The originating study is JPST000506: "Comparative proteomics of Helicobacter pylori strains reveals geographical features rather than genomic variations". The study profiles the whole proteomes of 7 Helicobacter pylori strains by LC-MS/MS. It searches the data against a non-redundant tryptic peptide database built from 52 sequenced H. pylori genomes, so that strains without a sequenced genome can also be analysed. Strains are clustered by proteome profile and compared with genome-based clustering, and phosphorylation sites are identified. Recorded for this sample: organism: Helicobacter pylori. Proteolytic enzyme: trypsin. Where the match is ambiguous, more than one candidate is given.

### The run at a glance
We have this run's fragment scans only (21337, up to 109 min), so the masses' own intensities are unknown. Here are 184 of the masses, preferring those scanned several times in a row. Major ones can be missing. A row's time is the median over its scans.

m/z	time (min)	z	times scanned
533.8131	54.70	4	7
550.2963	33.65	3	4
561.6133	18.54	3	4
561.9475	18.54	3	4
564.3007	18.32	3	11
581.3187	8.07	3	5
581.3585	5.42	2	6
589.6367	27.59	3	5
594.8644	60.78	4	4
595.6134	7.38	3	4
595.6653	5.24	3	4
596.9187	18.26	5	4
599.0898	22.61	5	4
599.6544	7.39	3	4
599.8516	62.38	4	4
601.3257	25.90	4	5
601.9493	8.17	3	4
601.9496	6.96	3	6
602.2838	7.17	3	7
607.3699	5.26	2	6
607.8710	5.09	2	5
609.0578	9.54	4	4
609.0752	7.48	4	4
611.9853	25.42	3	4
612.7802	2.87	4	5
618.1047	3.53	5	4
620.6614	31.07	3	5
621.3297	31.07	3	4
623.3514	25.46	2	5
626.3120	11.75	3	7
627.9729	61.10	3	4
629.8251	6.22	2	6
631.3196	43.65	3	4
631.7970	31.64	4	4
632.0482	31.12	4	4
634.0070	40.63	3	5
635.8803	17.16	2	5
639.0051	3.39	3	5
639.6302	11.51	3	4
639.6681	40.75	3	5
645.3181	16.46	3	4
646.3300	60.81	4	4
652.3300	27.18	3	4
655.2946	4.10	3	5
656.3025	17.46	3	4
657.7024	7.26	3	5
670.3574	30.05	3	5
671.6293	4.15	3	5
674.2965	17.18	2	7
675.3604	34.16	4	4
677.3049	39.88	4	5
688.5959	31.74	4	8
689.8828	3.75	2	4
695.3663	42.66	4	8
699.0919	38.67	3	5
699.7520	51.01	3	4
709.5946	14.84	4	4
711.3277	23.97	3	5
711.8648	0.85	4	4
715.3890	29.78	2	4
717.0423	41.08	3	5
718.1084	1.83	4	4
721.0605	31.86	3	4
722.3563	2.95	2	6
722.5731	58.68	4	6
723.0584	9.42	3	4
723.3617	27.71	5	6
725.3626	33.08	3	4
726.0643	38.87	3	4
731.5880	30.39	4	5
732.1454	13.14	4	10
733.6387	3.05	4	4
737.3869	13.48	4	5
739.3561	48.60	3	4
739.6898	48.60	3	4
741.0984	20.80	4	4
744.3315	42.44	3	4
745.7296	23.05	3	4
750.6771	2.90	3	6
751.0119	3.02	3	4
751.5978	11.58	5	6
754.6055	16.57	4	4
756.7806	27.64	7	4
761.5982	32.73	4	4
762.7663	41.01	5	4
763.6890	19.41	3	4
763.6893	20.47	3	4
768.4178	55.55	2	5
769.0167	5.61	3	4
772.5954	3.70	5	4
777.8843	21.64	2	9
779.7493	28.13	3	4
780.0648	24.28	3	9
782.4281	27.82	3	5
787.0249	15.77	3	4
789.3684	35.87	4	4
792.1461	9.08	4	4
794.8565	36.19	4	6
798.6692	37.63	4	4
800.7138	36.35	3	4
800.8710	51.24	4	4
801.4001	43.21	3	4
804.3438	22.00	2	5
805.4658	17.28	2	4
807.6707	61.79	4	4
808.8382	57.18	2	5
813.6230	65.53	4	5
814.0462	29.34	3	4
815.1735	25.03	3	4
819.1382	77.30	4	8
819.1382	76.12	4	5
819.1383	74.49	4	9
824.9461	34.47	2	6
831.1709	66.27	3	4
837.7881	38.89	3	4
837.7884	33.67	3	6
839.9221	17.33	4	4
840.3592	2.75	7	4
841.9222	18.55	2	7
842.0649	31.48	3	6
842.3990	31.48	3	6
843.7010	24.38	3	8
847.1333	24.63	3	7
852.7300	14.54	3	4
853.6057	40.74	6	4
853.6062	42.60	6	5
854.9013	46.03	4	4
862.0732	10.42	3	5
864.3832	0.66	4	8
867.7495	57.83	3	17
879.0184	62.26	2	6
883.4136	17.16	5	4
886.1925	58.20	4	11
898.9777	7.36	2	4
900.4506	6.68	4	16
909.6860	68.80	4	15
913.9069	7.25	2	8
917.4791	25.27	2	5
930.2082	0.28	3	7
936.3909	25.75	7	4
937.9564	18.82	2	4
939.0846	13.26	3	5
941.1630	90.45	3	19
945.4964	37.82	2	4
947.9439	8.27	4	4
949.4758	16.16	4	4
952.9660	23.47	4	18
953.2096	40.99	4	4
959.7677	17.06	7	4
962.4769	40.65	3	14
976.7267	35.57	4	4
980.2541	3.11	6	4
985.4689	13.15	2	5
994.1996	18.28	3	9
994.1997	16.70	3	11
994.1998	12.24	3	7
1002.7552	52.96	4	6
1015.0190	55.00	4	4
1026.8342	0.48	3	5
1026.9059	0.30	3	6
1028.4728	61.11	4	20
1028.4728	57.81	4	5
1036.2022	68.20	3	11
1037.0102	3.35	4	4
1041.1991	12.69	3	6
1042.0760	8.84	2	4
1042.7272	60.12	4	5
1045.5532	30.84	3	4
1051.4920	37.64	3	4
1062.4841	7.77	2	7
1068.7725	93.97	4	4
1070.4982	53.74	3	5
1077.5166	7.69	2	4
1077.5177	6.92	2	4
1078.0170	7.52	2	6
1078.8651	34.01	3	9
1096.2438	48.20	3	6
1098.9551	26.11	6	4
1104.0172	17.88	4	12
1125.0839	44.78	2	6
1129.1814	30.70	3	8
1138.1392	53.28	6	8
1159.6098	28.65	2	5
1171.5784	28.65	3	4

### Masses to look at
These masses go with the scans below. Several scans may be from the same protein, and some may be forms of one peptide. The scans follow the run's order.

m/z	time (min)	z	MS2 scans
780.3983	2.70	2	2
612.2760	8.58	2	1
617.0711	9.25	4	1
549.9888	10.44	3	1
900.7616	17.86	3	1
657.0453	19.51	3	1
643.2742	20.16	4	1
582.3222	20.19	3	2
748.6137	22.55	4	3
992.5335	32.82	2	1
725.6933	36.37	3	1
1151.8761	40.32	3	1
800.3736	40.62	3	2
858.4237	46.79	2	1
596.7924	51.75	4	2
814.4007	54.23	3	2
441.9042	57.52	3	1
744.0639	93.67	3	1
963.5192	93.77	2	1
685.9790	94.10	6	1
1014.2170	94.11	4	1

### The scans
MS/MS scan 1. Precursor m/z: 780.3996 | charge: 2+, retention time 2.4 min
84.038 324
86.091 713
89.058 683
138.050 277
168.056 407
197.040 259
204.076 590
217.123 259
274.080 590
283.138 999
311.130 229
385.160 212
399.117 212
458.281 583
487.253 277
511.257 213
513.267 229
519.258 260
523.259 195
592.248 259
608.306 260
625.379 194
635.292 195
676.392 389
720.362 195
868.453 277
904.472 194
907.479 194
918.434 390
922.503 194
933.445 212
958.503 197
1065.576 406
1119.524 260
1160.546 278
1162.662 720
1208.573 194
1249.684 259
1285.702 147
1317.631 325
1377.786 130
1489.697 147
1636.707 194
Assignment: FYSPFLEAFPTLK [fairly confident, 90%]
Peak labels: [(458.28, "y4"), (676.39, "y6"), (1065.58, "y9"), (1162.66, "y10"), (1249.68, "y11"), (311.13, "b2"), (283.14, "a2"), (487.25, "internal-PFLE")]

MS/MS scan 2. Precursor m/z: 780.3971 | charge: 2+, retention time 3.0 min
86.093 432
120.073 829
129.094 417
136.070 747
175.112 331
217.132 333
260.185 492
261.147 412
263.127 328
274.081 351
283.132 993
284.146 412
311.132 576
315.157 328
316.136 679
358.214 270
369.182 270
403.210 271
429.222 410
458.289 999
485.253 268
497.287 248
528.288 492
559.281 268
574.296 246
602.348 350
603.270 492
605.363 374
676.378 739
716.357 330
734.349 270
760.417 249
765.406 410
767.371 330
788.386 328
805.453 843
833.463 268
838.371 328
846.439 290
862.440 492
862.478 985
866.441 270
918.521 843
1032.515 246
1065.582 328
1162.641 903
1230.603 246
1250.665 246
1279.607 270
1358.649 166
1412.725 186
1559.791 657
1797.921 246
Same precursor as scan 1. Recurring here: scan 1's b2, y4, y6, y9 and y10.
Assignment: FYSPFLEAFPTLK [confident, 99%]
Peak labels: [(260.19, "y2"), (458.29, "y4"), (605.36, "y5"), (676.38, "y6"), (805.45, "y7"), (403.21, "y7 2+"), (918.52, "y8"), (1065.58, "y9"), (1162.64, "y10"), (1412.73, "y12"), (311.13, "b2"), (788.39, "y7-NH3"), (283.13, "a2"), (1559.79, "precursor"), (86.09, "imm L/I")]

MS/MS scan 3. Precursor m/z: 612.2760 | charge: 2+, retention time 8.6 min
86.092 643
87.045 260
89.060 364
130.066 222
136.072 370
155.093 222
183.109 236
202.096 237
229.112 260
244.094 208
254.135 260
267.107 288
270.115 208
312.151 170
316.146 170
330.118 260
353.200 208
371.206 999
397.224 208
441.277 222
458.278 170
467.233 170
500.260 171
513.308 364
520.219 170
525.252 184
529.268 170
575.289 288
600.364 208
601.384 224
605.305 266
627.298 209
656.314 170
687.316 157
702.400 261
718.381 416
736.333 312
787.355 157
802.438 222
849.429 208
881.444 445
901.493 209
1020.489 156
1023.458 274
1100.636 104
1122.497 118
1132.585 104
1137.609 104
Assignment: not identified

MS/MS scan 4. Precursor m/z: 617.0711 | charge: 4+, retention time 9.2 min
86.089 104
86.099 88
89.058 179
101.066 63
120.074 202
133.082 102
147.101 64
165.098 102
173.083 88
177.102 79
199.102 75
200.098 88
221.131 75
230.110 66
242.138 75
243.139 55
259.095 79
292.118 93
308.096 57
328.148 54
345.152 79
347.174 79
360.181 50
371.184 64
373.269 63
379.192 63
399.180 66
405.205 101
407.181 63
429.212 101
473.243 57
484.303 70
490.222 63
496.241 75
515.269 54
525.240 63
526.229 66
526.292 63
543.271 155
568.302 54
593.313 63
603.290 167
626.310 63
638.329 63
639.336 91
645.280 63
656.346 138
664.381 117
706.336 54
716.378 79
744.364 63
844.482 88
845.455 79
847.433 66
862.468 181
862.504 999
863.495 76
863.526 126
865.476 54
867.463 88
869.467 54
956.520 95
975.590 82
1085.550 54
Assignment: TALQELTQAQFC(cam)VIPTYQLLK [fairly confident, 90%]
Peak labels: [(373.27, "y3"), (664.38, "y5"), (862.50, "y7"), (975.59, "y8"), (543.27, "b5"), (656.35, "b6"), (956.52, "b9"), (484.30, "y4-NH3"), (844.48, "y7-H2O"), (845.46, "y7-NH3"), (525.24, "b5-H2O"), (526.23, "b5-NH3"), (638.33, "b6-H2O"), (639.34, "b6-NH3"), (867.46, "b8-H2O"), (515.27, "a5"), (371.18, "internal-LQE"), (405.21, "internal-YQL"), (490.22, "internal-PTYQ"), (86.10, "imm L/I"), (863.50, "y7 M+1")]

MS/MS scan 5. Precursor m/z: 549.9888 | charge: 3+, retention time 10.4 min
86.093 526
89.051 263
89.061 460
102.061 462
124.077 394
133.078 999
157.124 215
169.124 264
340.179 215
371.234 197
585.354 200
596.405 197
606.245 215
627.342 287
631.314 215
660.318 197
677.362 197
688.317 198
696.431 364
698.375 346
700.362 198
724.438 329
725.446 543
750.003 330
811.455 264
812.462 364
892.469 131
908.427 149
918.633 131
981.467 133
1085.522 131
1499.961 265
Assignment: VRLLNQILAFYGLK [fairly confident, 90%]
Peak labels: [(627.34, "y5"), (698.38, "y6"), (811.46, "y7"), (724.44, "b6"), (86.09, "imm L/I")]

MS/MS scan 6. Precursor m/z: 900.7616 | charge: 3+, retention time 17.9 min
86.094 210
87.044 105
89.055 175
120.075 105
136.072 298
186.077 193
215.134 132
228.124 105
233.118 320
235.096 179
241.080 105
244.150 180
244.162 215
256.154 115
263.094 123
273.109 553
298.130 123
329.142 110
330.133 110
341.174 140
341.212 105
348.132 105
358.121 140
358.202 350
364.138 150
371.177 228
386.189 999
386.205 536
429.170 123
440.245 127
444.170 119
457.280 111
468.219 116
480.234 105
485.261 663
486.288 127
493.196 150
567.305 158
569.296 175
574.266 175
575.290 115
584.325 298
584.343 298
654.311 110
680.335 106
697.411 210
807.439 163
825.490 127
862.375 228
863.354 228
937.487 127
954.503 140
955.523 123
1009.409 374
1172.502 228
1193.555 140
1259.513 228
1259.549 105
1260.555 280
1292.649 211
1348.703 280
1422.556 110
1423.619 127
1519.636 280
Assignment: (cam)-TNLVVLQELNPYSYFC(cam)QSENPK [leaning, 70%]
Peak labels: [(244.16, "y2"), (358.20, "y3"), (574.27, "y5"), (862.38, "y7"), (1009.41, "y8"), (1172.50, "y9"), (1259.55, "y10"), (1422.56, "y11"), (1519.64, "y12"), (273.11, "b2"), (386.21, "b3"), (485.26, "b4"), (584.34, "b5"), (697.41, "b6"), (825.49, "b7"), (954.50, "b8"), (341.17, "y3-NH3"), (468.22, "b4-NH3"), (567.31, "b5-NH3"), (807.44, "b7-H2O"), (937.49, "b8-NH3"), (341.21, "internal-VLQ"), (86.09, "imm L/I"), (136.07, "imm Y")]

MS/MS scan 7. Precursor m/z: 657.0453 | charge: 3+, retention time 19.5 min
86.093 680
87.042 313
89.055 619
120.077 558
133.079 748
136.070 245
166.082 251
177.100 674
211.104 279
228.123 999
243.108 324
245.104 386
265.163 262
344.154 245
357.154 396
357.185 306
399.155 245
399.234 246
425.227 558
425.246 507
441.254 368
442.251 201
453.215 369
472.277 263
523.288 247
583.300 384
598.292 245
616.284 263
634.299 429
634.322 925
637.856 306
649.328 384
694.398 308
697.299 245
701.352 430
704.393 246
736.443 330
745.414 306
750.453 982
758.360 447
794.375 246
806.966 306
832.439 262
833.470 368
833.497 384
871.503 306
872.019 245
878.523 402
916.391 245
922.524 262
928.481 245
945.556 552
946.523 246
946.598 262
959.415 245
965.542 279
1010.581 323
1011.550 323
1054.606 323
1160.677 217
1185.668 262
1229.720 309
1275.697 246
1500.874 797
Assignment: LNEIILNTILSTLNNRK [fairly confident, 90%]
Peak labels: [(745.41, "y6"), (832.44, "y7"), (945.56, "y8"), (750.45, "y13 2+"), (806.97, "y14 2+"), (871.50, "y15 2+"), (228.12, "b2"), (357.19, "b3"), (928.48, "y8-NH3"), (211.10, "b2-NH3"), (453.22, "b4-NH3"), (86.09, "a1"), (872.02, "y15 2+ M+1")]

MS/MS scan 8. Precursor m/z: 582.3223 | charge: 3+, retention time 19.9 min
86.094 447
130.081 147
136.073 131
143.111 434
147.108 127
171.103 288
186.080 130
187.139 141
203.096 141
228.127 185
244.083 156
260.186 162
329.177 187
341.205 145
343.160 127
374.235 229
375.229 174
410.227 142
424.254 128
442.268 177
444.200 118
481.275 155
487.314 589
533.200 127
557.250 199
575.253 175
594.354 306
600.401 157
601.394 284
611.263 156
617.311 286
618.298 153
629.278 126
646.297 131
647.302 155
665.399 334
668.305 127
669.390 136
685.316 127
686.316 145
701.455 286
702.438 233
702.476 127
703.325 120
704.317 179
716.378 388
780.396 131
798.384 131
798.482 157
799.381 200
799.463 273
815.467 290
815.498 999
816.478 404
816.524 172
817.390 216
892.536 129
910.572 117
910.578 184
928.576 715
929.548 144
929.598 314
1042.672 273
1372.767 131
Assignment: AVTTSDQILNTLLNLK as its M+1 isotope [fairly confident, 85%]
Peak labels: [(147.11, "y1"), (260.19, "y2"), (374.24, "y3"), (487.31, "y4"), (600.40, "y5"), (701.46, "y6"), (815.50, "y7"), (928.58, "y8"), (575.25, "b6"), (703.33, "b7"), (130.08, "y1-NH3"), (798.48, "y7-NH3"), (910.57, "y8-H2O"), (557.25, "b6-H2O"), (685.32, "b7-H2O"), (686.32, "b7-NH3"), (798.38, "b8-H2O"), (799.38, "b8-NH3"), (143.11, "a2"), (329.18, "internal-LNT"), (442.27, "internal-ILNT"), (444.20, "internal-SDQI"), (86.09, "imm L/I"), (601.39, "y5 M+1"), (704.32, "b7 M+1")]

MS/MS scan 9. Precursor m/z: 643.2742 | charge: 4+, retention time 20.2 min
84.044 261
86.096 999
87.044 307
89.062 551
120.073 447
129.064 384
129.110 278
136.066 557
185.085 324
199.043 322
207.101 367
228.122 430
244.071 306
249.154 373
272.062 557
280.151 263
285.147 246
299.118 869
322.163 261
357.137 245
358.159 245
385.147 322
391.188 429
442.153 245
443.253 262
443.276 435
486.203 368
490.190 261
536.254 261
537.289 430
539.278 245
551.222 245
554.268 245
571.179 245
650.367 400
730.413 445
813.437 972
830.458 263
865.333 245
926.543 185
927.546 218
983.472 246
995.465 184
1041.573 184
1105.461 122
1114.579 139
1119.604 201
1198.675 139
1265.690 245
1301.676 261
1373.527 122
Assignment: (pyro)-QC(cam)ITTENC(cam)FDNYDLYLNYIK [fairly confident, 90%]
Peak labels: [(537.29, "y4"), (650.37, "y5"), (813.44, "y6"), (926.54, "y7"), (1041.57, "y8"), (272.06, "b2"), (385.15, "b3"), (486.20, "b4"), (1301.68, "y10-NH3"), (983.47, "y15-H2O 2+"), (84.04, "a1"), (244.07, "a2"), (391.19, "internal-YLN"), (86.10, "imm L/I"), (927.55, "y7 M+1")]

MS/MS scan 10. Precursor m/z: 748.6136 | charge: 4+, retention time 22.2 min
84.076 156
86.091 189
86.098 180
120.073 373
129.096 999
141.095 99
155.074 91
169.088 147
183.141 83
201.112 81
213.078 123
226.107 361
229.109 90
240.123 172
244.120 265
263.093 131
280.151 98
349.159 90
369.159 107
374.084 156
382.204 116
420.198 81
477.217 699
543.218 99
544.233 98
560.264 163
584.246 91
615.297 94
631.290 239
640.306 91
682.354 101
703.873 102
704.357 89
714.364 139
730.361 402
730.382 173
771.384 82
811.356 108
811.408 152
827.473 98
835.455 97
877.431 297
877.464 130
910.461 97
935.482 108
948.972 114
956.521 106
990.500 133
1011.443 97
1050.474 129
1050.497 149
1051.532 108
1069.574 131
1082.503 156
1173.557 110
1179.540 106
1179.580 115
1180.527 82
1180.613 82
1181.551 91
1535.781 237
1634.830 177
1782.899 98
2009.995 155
Assignment: IDKPAAEPDRVVDEVFDLFVAM(cam)GASDK [doubtful, 30%]
Peak labels: [(349.16, "y3"), (420.20, "y4"), (477.22, "y5"), (229.11, "b2"), (703.87, "b13 2+"), (1535.78, "b14"), (1634.83, "b15"), (948.97, "b17 2+"), (2010.00, "b18"), (244.12, "y2-H2O"), (682.35, "internal-PDRVVD"), (86.10, "imm L/I")]

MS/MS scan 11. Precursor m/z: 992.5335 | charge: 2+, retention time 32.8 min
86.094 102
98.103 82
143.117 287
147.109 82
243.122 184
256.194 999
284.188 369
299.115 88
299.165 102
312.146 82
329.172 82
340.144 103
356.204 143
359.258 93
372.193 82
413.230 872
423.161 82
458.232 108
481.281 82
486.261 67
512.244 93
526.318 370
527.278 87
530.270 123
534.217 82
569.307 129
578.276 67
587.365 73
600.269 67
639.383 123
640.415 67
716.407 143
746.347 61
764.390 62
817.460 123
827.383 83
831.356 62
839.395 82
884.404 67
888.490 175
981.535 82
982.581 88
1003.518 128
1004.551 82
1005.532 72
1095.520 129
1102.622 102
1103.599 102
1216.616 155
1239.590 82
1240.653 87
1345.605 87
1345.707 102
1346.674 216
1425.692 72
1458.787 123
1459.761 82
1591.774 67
Assignment: (cam)-IIELLENVDATEIDVLK [leaning, 75%]
Peak labels: [(147.11, "y1"), (359.26, "y3"), (587.37, "y5"), (716.41, "y6"), (817.46, "y7"), (888.49, "y8"), (1003.52, "y9"), (1216.62, "y11"), (1345.71, "y12"), (1458.79, "y13"), (284.19, "b2"), (413.23, "b3"), (526.32, "b4"), (639.38, "b5"), (981.54, "b8"), (143.12, "a1"), (256.19, "a2"), (86.09, "imm L/I")]

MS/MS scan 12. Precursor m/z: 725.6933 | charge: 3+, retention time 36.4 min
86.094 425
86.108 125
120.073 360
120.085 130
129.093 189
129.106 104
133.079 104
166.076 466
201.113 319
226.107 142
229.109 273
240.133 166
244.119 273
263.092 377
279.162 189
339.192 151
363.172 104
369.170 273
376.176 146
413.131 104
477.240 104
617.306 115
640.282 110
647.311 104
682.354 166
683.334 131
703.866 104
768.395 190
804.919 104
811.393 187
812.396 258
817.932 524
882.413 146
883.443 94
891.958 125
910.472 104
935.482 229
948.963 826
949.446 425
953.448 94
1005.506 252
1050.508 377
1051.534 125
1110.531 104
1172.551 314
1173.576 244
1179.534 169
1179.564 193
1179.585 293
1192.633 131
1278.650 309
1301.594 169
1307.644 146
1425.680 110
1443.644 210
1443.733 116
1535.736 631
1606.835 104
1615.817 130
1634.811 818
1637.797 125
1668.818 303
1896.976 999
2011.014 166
Assignment: IDKPAAEPDRVVDEVFDLF [leaning, 75%]
Peak labels: [(279.16, "y2"), (229.11, "b2"), (1192.63, "b11"), (703.87, "b13 2+"), (1535.74, "b14"), (768.40, "b14 2+"), (1634.81, "b15"), (817.93, "b15 2+"), (1896.98, "b17"), (948.96, "b17 2+"), (1005.51, "b18 2+"), (376.18, "y3-H2O"), (339.19, "b3-H2O"), (882.41, "b16-H2O 2+"), (1606.84, "a15"), (240.13, "internal-PAA"), (369.17, "internal-PAAE"), (682.35, "internal-PDRVVD"), (86.09, "imm L/I")]

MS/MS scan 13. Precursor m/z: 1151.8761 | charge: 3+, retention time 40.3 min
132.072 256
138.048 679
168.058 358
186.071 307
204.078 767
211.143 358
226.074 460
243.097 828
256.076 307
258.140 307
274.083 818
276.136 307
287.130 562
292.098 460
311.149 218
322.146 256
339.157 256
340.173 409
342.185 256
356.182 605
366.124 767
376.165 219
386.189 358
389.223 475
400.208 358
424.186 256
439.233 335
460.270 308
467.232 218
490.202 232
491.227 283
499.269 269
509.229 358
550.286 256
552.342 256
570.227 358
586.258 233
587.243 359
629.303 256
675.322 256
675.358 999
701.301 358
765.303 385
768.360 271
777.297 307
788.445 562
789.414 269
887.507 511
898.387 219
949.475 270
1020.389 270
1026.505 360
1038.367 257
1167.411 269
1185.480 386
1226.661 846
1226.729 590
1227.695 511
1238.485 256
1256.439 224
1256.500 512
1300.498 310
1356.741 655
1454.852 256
Assignment: no reliable match

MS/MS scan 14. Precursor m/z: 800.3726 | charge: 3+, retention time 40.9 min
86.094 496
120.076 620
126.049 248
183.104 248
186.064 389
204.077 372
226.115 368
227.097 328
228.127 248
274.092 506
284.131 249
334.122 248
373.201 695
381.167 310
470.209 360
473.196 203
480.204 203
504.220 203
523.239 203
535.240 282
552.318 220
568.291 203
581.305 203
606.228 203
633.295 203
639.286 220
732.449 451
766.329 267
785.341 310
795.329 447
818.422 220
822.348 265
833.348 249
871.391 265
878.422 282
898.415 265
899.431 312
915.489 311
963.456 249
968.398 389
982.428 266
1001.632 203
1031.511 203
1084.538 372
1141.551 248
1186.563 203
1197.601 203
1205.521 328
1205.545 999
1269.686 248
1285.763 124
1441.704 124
Assignment: unassigned

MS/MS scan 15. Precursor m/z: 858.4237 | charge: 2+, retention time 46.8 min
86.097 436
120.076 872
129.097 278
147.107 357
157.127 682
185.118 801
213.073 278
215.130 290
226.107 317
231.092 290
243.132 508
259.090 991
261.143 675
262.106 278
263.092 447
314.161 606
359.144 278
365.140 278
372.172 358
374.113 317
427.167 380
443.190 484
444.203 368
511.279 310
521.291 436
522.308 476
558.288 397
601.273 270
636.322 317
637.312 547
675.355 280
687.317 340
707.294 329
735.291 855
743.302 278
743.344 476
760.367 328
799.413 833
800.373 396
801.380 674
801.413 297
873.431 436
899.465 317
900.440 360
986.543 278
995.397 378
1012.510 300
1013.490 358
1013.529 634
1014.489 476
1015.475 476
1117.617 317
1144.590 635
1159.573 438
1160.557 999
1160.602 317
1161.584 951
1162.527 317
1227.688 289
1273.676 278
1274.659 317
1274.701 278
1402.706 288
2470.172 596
Assignment: ALEELFNVYDFLN(deam)K [tentative, 55%]; ALEELFNVYDFLNK as its M+1 isotope [doubtful, 10%]; ALEELFN(deam)VYDFLNK [doubtful, 10%]
Peak labels, assuming the first: [(147.11, "y1"), (522.31, "y4"), (637.31, "y5"), (800.37, "y6"), (899.47, "y7"), (1013.49, "y8"), (1160.56, "y9"), (1273.68, "y10"), (1402.71, "y11"), (314.16, "b3"), (799.41, "b7-H2O"), (372.17, "internal-LEE"), (86.10, "imm L/I"), (1274.66, "y10 M+1"), (1274.70, "y10 M+1")]

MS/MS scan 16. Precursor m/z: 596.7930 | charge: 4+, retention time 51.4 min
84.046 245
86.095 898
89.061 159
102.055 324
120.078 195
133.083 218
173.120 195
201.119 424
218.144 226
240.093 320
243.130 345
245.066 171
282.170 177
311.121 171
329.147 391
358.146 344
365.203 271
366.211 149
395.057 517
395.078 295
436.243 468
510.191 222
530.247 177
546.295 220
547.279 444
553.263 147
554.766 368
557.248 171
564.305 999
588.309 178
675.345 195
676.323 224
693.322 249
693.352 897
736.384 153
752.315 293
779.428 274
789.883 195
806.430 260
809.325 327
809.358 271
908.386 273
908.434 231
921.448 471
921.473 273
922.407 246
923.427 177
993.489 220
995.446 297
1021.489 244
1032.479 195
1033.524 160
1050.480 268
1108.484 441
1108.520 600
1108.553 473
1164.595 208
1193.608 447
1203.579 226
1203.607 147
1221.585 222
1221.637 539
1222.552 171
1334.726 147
Assignment: LSVGIEHEQDLLEDLEQAFAK [confident, 99%]
Peak labels: [(218.14, "y2"), (365.20, "y3"), (436.24, "y4"), (564.31, "y5"), (693.35, "y6"), (806.43, "y7"), (921.47, "y8"), (1050.48, "y9"), (201.12, "b2"), (736.38, "b7"), (993.49, "b9"), (1108.52, "b10"), (554.77, "b10 2+"), (1221.59, "b11"), (1334.73, "b12"), (789.88, "b14 2+"), (547.28, "y5-NH3"), (675.35, "y6-H2O"), (676.32, "y6-NH3"), (1032.48, "y9-H2O"), (1033.52, "y9-NH3"), (282.17, "b3-H2O"), (1203.61, "b11-H2O"), (173.12, "a2"), (1193.61, "a11"), (243.13, "internal-IE"), (510.19, "internal-HEQD"), (84.05, "imm E-H2O"), (86.10, "imm L/I"), (102.06, "imm E"), (120.08, "imm F"), (366.21, "y3 M+1")]

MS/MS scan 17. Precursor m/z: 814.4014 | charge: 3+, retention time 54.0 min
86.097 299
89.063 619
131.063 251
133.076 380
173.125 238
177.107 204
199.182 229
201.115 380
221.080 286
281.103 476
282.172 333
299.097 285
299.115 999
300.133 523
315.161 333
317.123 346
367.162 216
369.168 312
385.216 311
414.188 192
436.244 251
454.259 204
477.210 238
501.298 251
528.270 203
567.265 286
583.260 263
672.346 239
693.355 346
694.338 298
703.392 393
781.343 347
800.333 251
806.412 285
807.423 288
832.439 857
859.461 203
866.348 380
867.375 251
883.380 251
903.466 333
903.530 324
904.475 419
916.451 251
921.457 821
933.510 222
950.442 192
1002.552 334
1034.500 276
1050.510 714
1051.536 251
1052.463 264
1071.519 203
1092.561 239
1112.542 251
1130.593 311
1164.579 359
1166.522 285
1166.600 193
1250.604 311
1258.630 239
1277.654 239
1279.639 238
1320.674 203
Assignment: LSVGIEH(cam)EQDLLEDLEQAFAK [doubtful, 20%]; LSVGIEHEQD(cam)LLEDLEQAFAK [doubtful, 5%]; LSVGIEHE(cam)QDLLEDLEQAFAK [doubtful, 5%]; LSVGIE(cam)HEQDLLEDLEQAFAK [doubtful, 5%]
Peak labels, assuming the first: [(436.24, "y4"), (693.36, "y6"), (806.41, "y7"), (921.46, "y8"), (1071.52, "y18 2+"), (1164.58, "y20 2+"), (201.12, "b2"), (1050.51, "b9"), (583.26, "b10 2+"), (1112.54, "b19 2+"), (903.47, "y8-H2O"), (1258.63, "y11-H2O"), (1034.50, "y17-NH3 2+"), (282.17, "b3-H2O"), (904.48, "b8-H2O"), (173.13, "a2"), (86.10, "imm L/I"), (807.42, "y7 M+1")]

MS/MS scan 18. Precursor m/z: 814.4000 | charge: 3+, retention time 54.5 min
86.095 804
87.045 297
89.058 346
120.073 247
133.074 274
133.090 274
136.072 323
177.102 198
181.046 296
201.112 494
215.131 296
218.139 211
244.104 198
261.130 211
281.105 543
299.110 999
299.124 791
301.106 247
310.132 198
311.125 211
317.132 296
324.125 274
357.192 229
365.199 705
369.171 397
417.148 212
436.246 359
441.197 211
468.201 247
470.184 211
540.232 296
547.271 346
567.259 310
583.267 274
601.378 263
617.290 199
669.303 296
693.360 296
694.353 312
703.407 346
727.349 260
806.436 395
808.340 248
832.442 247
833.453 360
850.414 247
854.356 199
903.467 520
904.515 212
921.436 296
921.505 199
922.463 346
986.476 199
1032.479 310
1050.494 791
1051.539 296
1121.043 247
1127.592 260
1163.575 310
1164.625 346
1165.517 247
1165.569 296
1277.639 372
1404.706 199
Assignment: LSVGIEH(cam)EQDLLEDLEQAFAK [tentative, 45%]; LSVGIEHE(cam)QDLLEDLEQAFAK [doubtful, 10%]; LSVGIE(cam)HEQDLLEDLEQAFAK [doubtful, 10%]
Peak labels, assuming the first: [(218.14, "y2"), (436.25, "y4"), (693.36, "y6"), (806.44, "y7"), (921.44, "y8"), (1163.58, "y10"), (986.48, "y16 2+"), (1121.04, "y19 2+"), (922.46, "b8"), (1050.49, "b9"), (1165.57, "b10"), (583.27, "b10 2+"), (547.27, "y5-NH3"), (903.47, "y8-H2O"), (1032.48, "b9-H2O"), (86.10, "imm L/I")]

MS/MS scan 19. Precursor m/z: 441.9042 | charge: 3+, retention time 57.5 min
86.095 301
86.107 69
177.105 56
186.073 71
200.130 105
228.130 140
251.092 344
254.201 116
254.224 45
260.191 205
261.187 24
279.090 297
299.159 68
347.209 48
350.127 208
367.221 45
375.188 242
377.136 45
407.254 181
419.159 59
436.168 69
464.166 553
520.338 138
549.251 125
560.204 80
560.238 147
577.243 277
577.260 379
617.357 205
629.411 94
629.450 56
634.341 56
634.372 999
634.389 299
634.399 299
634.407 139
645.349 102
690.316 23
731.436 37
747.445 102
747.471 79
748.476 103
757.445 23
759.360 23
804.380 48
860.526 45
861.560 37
Assignment: DYANIINLFLK [confident, 99%]
Peak labels: [(260.19, "y2"), (407.25, "y3"), (520.34, "y4"), (634.39, "y5"), (747.47, "y6"), (860.53, "y7"), (279.09, "b2"), (350.13, "b3"), (464.17, "b4"), (577.26, "b5"), (690.32, "b6"), (804.38, "b7"), (617.36, "y5-NH3"), (560.24, "b5-NH3"), (251.09, "a2"), (436.17, "a4"), (549.25, "a5"), (228.13, "internal-NI"), (299.16, "internal-ANI"), (375.19, "internal-NLF"), (86.10, "imm L/I")]

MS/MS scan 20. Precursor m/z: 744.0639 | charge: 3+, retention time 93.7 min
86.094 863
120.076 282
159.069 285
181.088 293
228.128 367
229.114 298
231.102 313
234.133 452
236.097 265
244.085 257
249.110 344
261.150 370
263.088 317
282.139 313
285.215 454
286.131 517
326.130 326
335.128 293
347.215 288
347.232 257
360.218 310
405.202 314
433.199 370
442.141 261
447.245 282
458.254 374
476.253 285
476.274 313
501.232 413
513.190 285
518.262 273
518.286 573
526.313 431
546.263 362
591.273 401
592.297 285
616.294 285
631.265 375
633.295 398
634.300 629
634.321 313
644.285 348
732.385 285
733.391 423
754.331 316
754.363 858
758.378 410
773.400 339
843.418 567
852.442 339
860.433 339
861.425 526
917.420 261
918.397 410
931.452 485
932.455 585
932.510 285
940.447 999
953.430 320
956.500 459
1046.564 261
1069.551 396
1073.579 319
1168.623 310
Assignment: GIDFINIPTTLLAQVDASVGGK as its M+1 isotope [fairly confident, 85%]
Peak labels: [(261.15, "y3"), (360.22, "y4"), (447.25, "y5"), (518.29, "y6"), (633.30, "y7"), (732.39, "y8"), (860.43, "y9"), (931.45, "y10"), (286.13, "b3"), (433.20, "b4"), (546.26, "b5"), (773.40, "b7"), (616.29, "y7-NH3"), (843.42, "y9-NH3"), (852.44, "b8-H2O"), (1168.62, "b11-NH3"), (405.20, "a4"), (526.31, "internal-PTTLL"), (86.09, "imm L/I"), (120.08, "imm F"), (634.30, "y7 M+1"), (733.39, "y8 M+1"), (861.43, "y9 M+1"), (932.46, "y10 M+1")]

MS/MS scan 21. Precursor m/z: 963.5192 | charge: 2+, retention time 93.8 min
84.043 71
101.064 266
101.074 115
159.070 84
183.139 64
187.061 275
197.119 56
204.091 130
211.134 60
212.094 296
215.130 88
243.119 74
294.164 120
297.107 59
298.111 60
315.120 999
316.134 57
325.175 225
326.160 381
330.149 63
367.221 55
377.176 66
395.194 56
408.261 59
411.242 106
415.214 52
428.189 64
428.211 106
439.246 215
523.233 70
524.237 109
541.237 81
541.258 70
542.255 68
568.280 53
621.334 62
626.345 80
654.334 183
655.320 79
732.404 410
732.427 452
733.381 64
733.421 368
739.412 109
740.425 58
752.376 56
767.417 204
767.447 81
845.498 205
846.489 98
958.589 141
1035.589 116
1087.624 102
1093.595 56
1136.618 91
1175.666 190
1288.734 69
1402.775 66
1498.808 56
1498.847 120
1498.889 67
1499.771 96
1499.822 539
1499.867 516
Assignment: DAQIPNLSEILPLDIFK [fairly confident, 85%]
Peak labels: [(732.43, "y6"), (845.50, "y7"), (958.59, "y8"), (1087.62, "y9"), (1498.85, "y13"), (315.12, "b3"), (428.21, "b4"), (752.38, "b7"), (297.11, "b3-H2O"), (298.11, "b3-NH3"), (159.07, "a2"), (439.25, "internal-LPLD"), (541.26, "internal-PNLSE"), (654.33, "internal-PNLSEI"), (84.04, "imm E-H2O"), (733.42, "y6 M+1"), (846.49, "y7 M+1")]

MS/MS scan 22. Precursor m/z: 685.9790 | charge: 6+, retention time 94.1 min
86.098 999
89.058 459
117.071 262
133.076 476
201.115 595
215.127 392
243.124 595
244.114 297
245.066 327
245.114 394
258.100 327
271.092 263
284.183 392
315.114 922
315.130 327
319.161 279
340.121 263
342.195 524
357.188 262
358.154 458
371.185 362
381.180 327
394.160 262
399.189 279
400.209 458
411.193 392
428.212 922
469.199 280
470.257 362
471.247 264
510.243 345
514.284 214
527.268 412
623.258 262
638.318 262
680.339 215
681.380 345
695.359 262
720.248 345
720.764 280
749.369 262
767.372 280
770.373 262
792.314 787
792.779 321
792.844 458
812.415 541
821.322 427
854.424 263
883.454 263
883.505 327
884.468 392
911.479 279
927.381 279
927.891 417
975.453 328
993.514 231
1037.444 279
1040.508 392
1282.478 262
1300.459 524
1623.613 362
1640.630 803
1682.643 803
Assignment: (cam)-GAEIVLDGVEYMVLELEDILGIVGSGSC(cam)C(cam)HTNSHDHK [doubtful, 35%]
Peak labels: [(284.18, "y2"), (399.19, "y3"), (975.45, "y8"), (792.31, "y14 2+"), (1682.64, "y15"), (315.13, "b3"), (428.21, "b4"), (527.27, "b5"), (812.42, "b8"), (911.48, "b9"), (1040.51, "b10"), (381.18, "y3-H2O"), (821.32, "y7-NH3"), (411.19, "y7-NH3 2+"), (340.12, "internal-SHD"), (342.20, "internal-EIV"), (358.15, "internal-LED"), (471.25, "internal-LEDI"), (86.10, "imm L/I")]

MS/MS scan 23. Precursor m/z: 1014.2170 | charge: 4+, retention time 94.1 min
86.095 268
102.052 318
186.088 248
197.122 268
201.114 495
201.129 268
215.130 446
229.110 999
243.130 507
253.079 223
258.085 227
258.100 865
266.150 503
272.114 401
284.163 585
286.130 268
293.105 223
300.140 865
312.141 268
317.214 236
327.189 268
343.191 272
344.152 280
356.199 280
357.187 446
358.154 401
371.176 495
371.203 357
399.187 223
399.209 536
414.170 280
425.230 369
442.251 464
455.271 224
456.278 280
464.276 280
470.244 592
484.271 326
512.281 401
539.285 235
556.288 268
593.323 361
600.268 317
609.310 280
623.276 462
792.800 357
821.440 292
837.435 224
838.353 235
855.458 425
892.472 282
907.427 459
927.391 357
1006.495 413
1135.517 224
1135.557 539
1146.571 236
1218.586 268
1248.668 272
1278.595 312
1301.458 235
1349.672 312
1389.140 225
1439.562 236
Assignment: GAEIVLDGVEYMVLELEDILGIVGSGSC(cam)C(cam)HTNSHDHK [fairly confident, 90%]
Peak labels: [(284.16, "y2"), (399.21, "y3"), (623.28, "y5"), (312.14, "y5 2+"), (838.35, "y7"), (1439.56, "y12"), (1218.59, "y22 2+"), (1389.14, "y25 2+"), (258.10, "b3"), (371.20, "b4"), (470.24, "b5"), (1146.57, "b11"), (343.19, "a4"), (286.13, "internal-LDG"), (358.15, "internal-LED"), (86.10, "imm L/I"), (102.05, "imm E")]

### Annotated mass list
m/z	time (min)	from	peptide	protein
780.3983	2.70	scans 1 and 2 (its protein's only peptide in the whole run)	FYSPFLEAFPTLK	Adenine DNA glycosylase (A0A2T6VY64) (rests on one peptide)
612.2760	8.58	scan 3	unassigned	-
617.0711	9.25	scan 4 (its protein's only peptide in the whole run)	TALQELTQAQFC(cam)VIPTYQLLK	rnc (rests on one peptide)
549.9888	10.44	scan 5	VRLLNQILAFYGLK	Uncharacterized protein (A0A2A6Y817)
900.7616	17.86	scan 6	(cam)-TNLVVLQELNPYSYFC(cam)QSENPK (uncertain)	Beta-alanine synthetase (A0A238GVM6), if the peptide is right
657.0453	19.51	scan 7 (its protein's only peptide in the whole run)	LNEIILNTILSTLNNRK	hemH (rests on one peptide)
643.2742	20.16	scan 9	(pyro)-QC(cam)ITTENC(cam)FDNYDLYLNYIK	Acetone carboxylase subunit alpha (A0ABD4B4G7)
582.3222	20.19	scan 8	AVTTSDQILNTLLNLK as its M+1 isotope	flgE
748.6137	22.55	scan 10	IDKPAAEPDRVVDEVFDLFVAM(cam)GASDK (only a guess)	bipA, if the peptide is right
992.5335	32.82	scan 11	(cam)-IIELLENVDATEIDVLK (uncertain)	ppsA, if the peptide is right
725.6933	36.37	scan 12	IDKPAAEPDRVVDEVFDLF (uncertain)	bipA, if the peptide is right
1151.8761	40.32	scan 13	unassigned	-
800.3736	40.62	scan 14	unassigned	-
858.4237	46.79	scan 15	ALEELFNVYDFLN(deam)K (uncertain)	metG, if the peptide is right
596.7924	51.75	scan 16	LSVGIEHEQDLLEDLEQAFAK	a variant or close relative of metB
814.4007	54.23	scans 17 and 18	LSVGIEH(cam)EQDLLEDLEQAFAK (only a guess)	a variant or close relative of metB, if the peptide is right
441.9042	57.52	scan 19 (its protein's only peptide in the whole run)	DYANIINLFLK	Alpha/beta hydrolase (A0AB37V2P7) (rests on one peptide)
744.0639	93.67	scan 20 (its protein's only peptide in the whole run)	GIDFINIPTTLLAQVDASVGGK as its M+1 isotope	aroB (rests on one peptide)
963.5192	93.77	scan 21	DAQIPNLSEILPLDIFK	pheT
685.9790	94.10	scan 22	(cam)-GAEIVLDGVEYMVLELEDILGIVGSGSC(cam)C(cam)HTNSHDHK (only a guess)	a variant or close relative of groES, if the peptide is right
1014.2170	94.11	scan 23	GAEIVLDGVEYMVLELEDILGIVGSGSC(cam)C(cam)HTNSHDHK	a variant or close relative of groES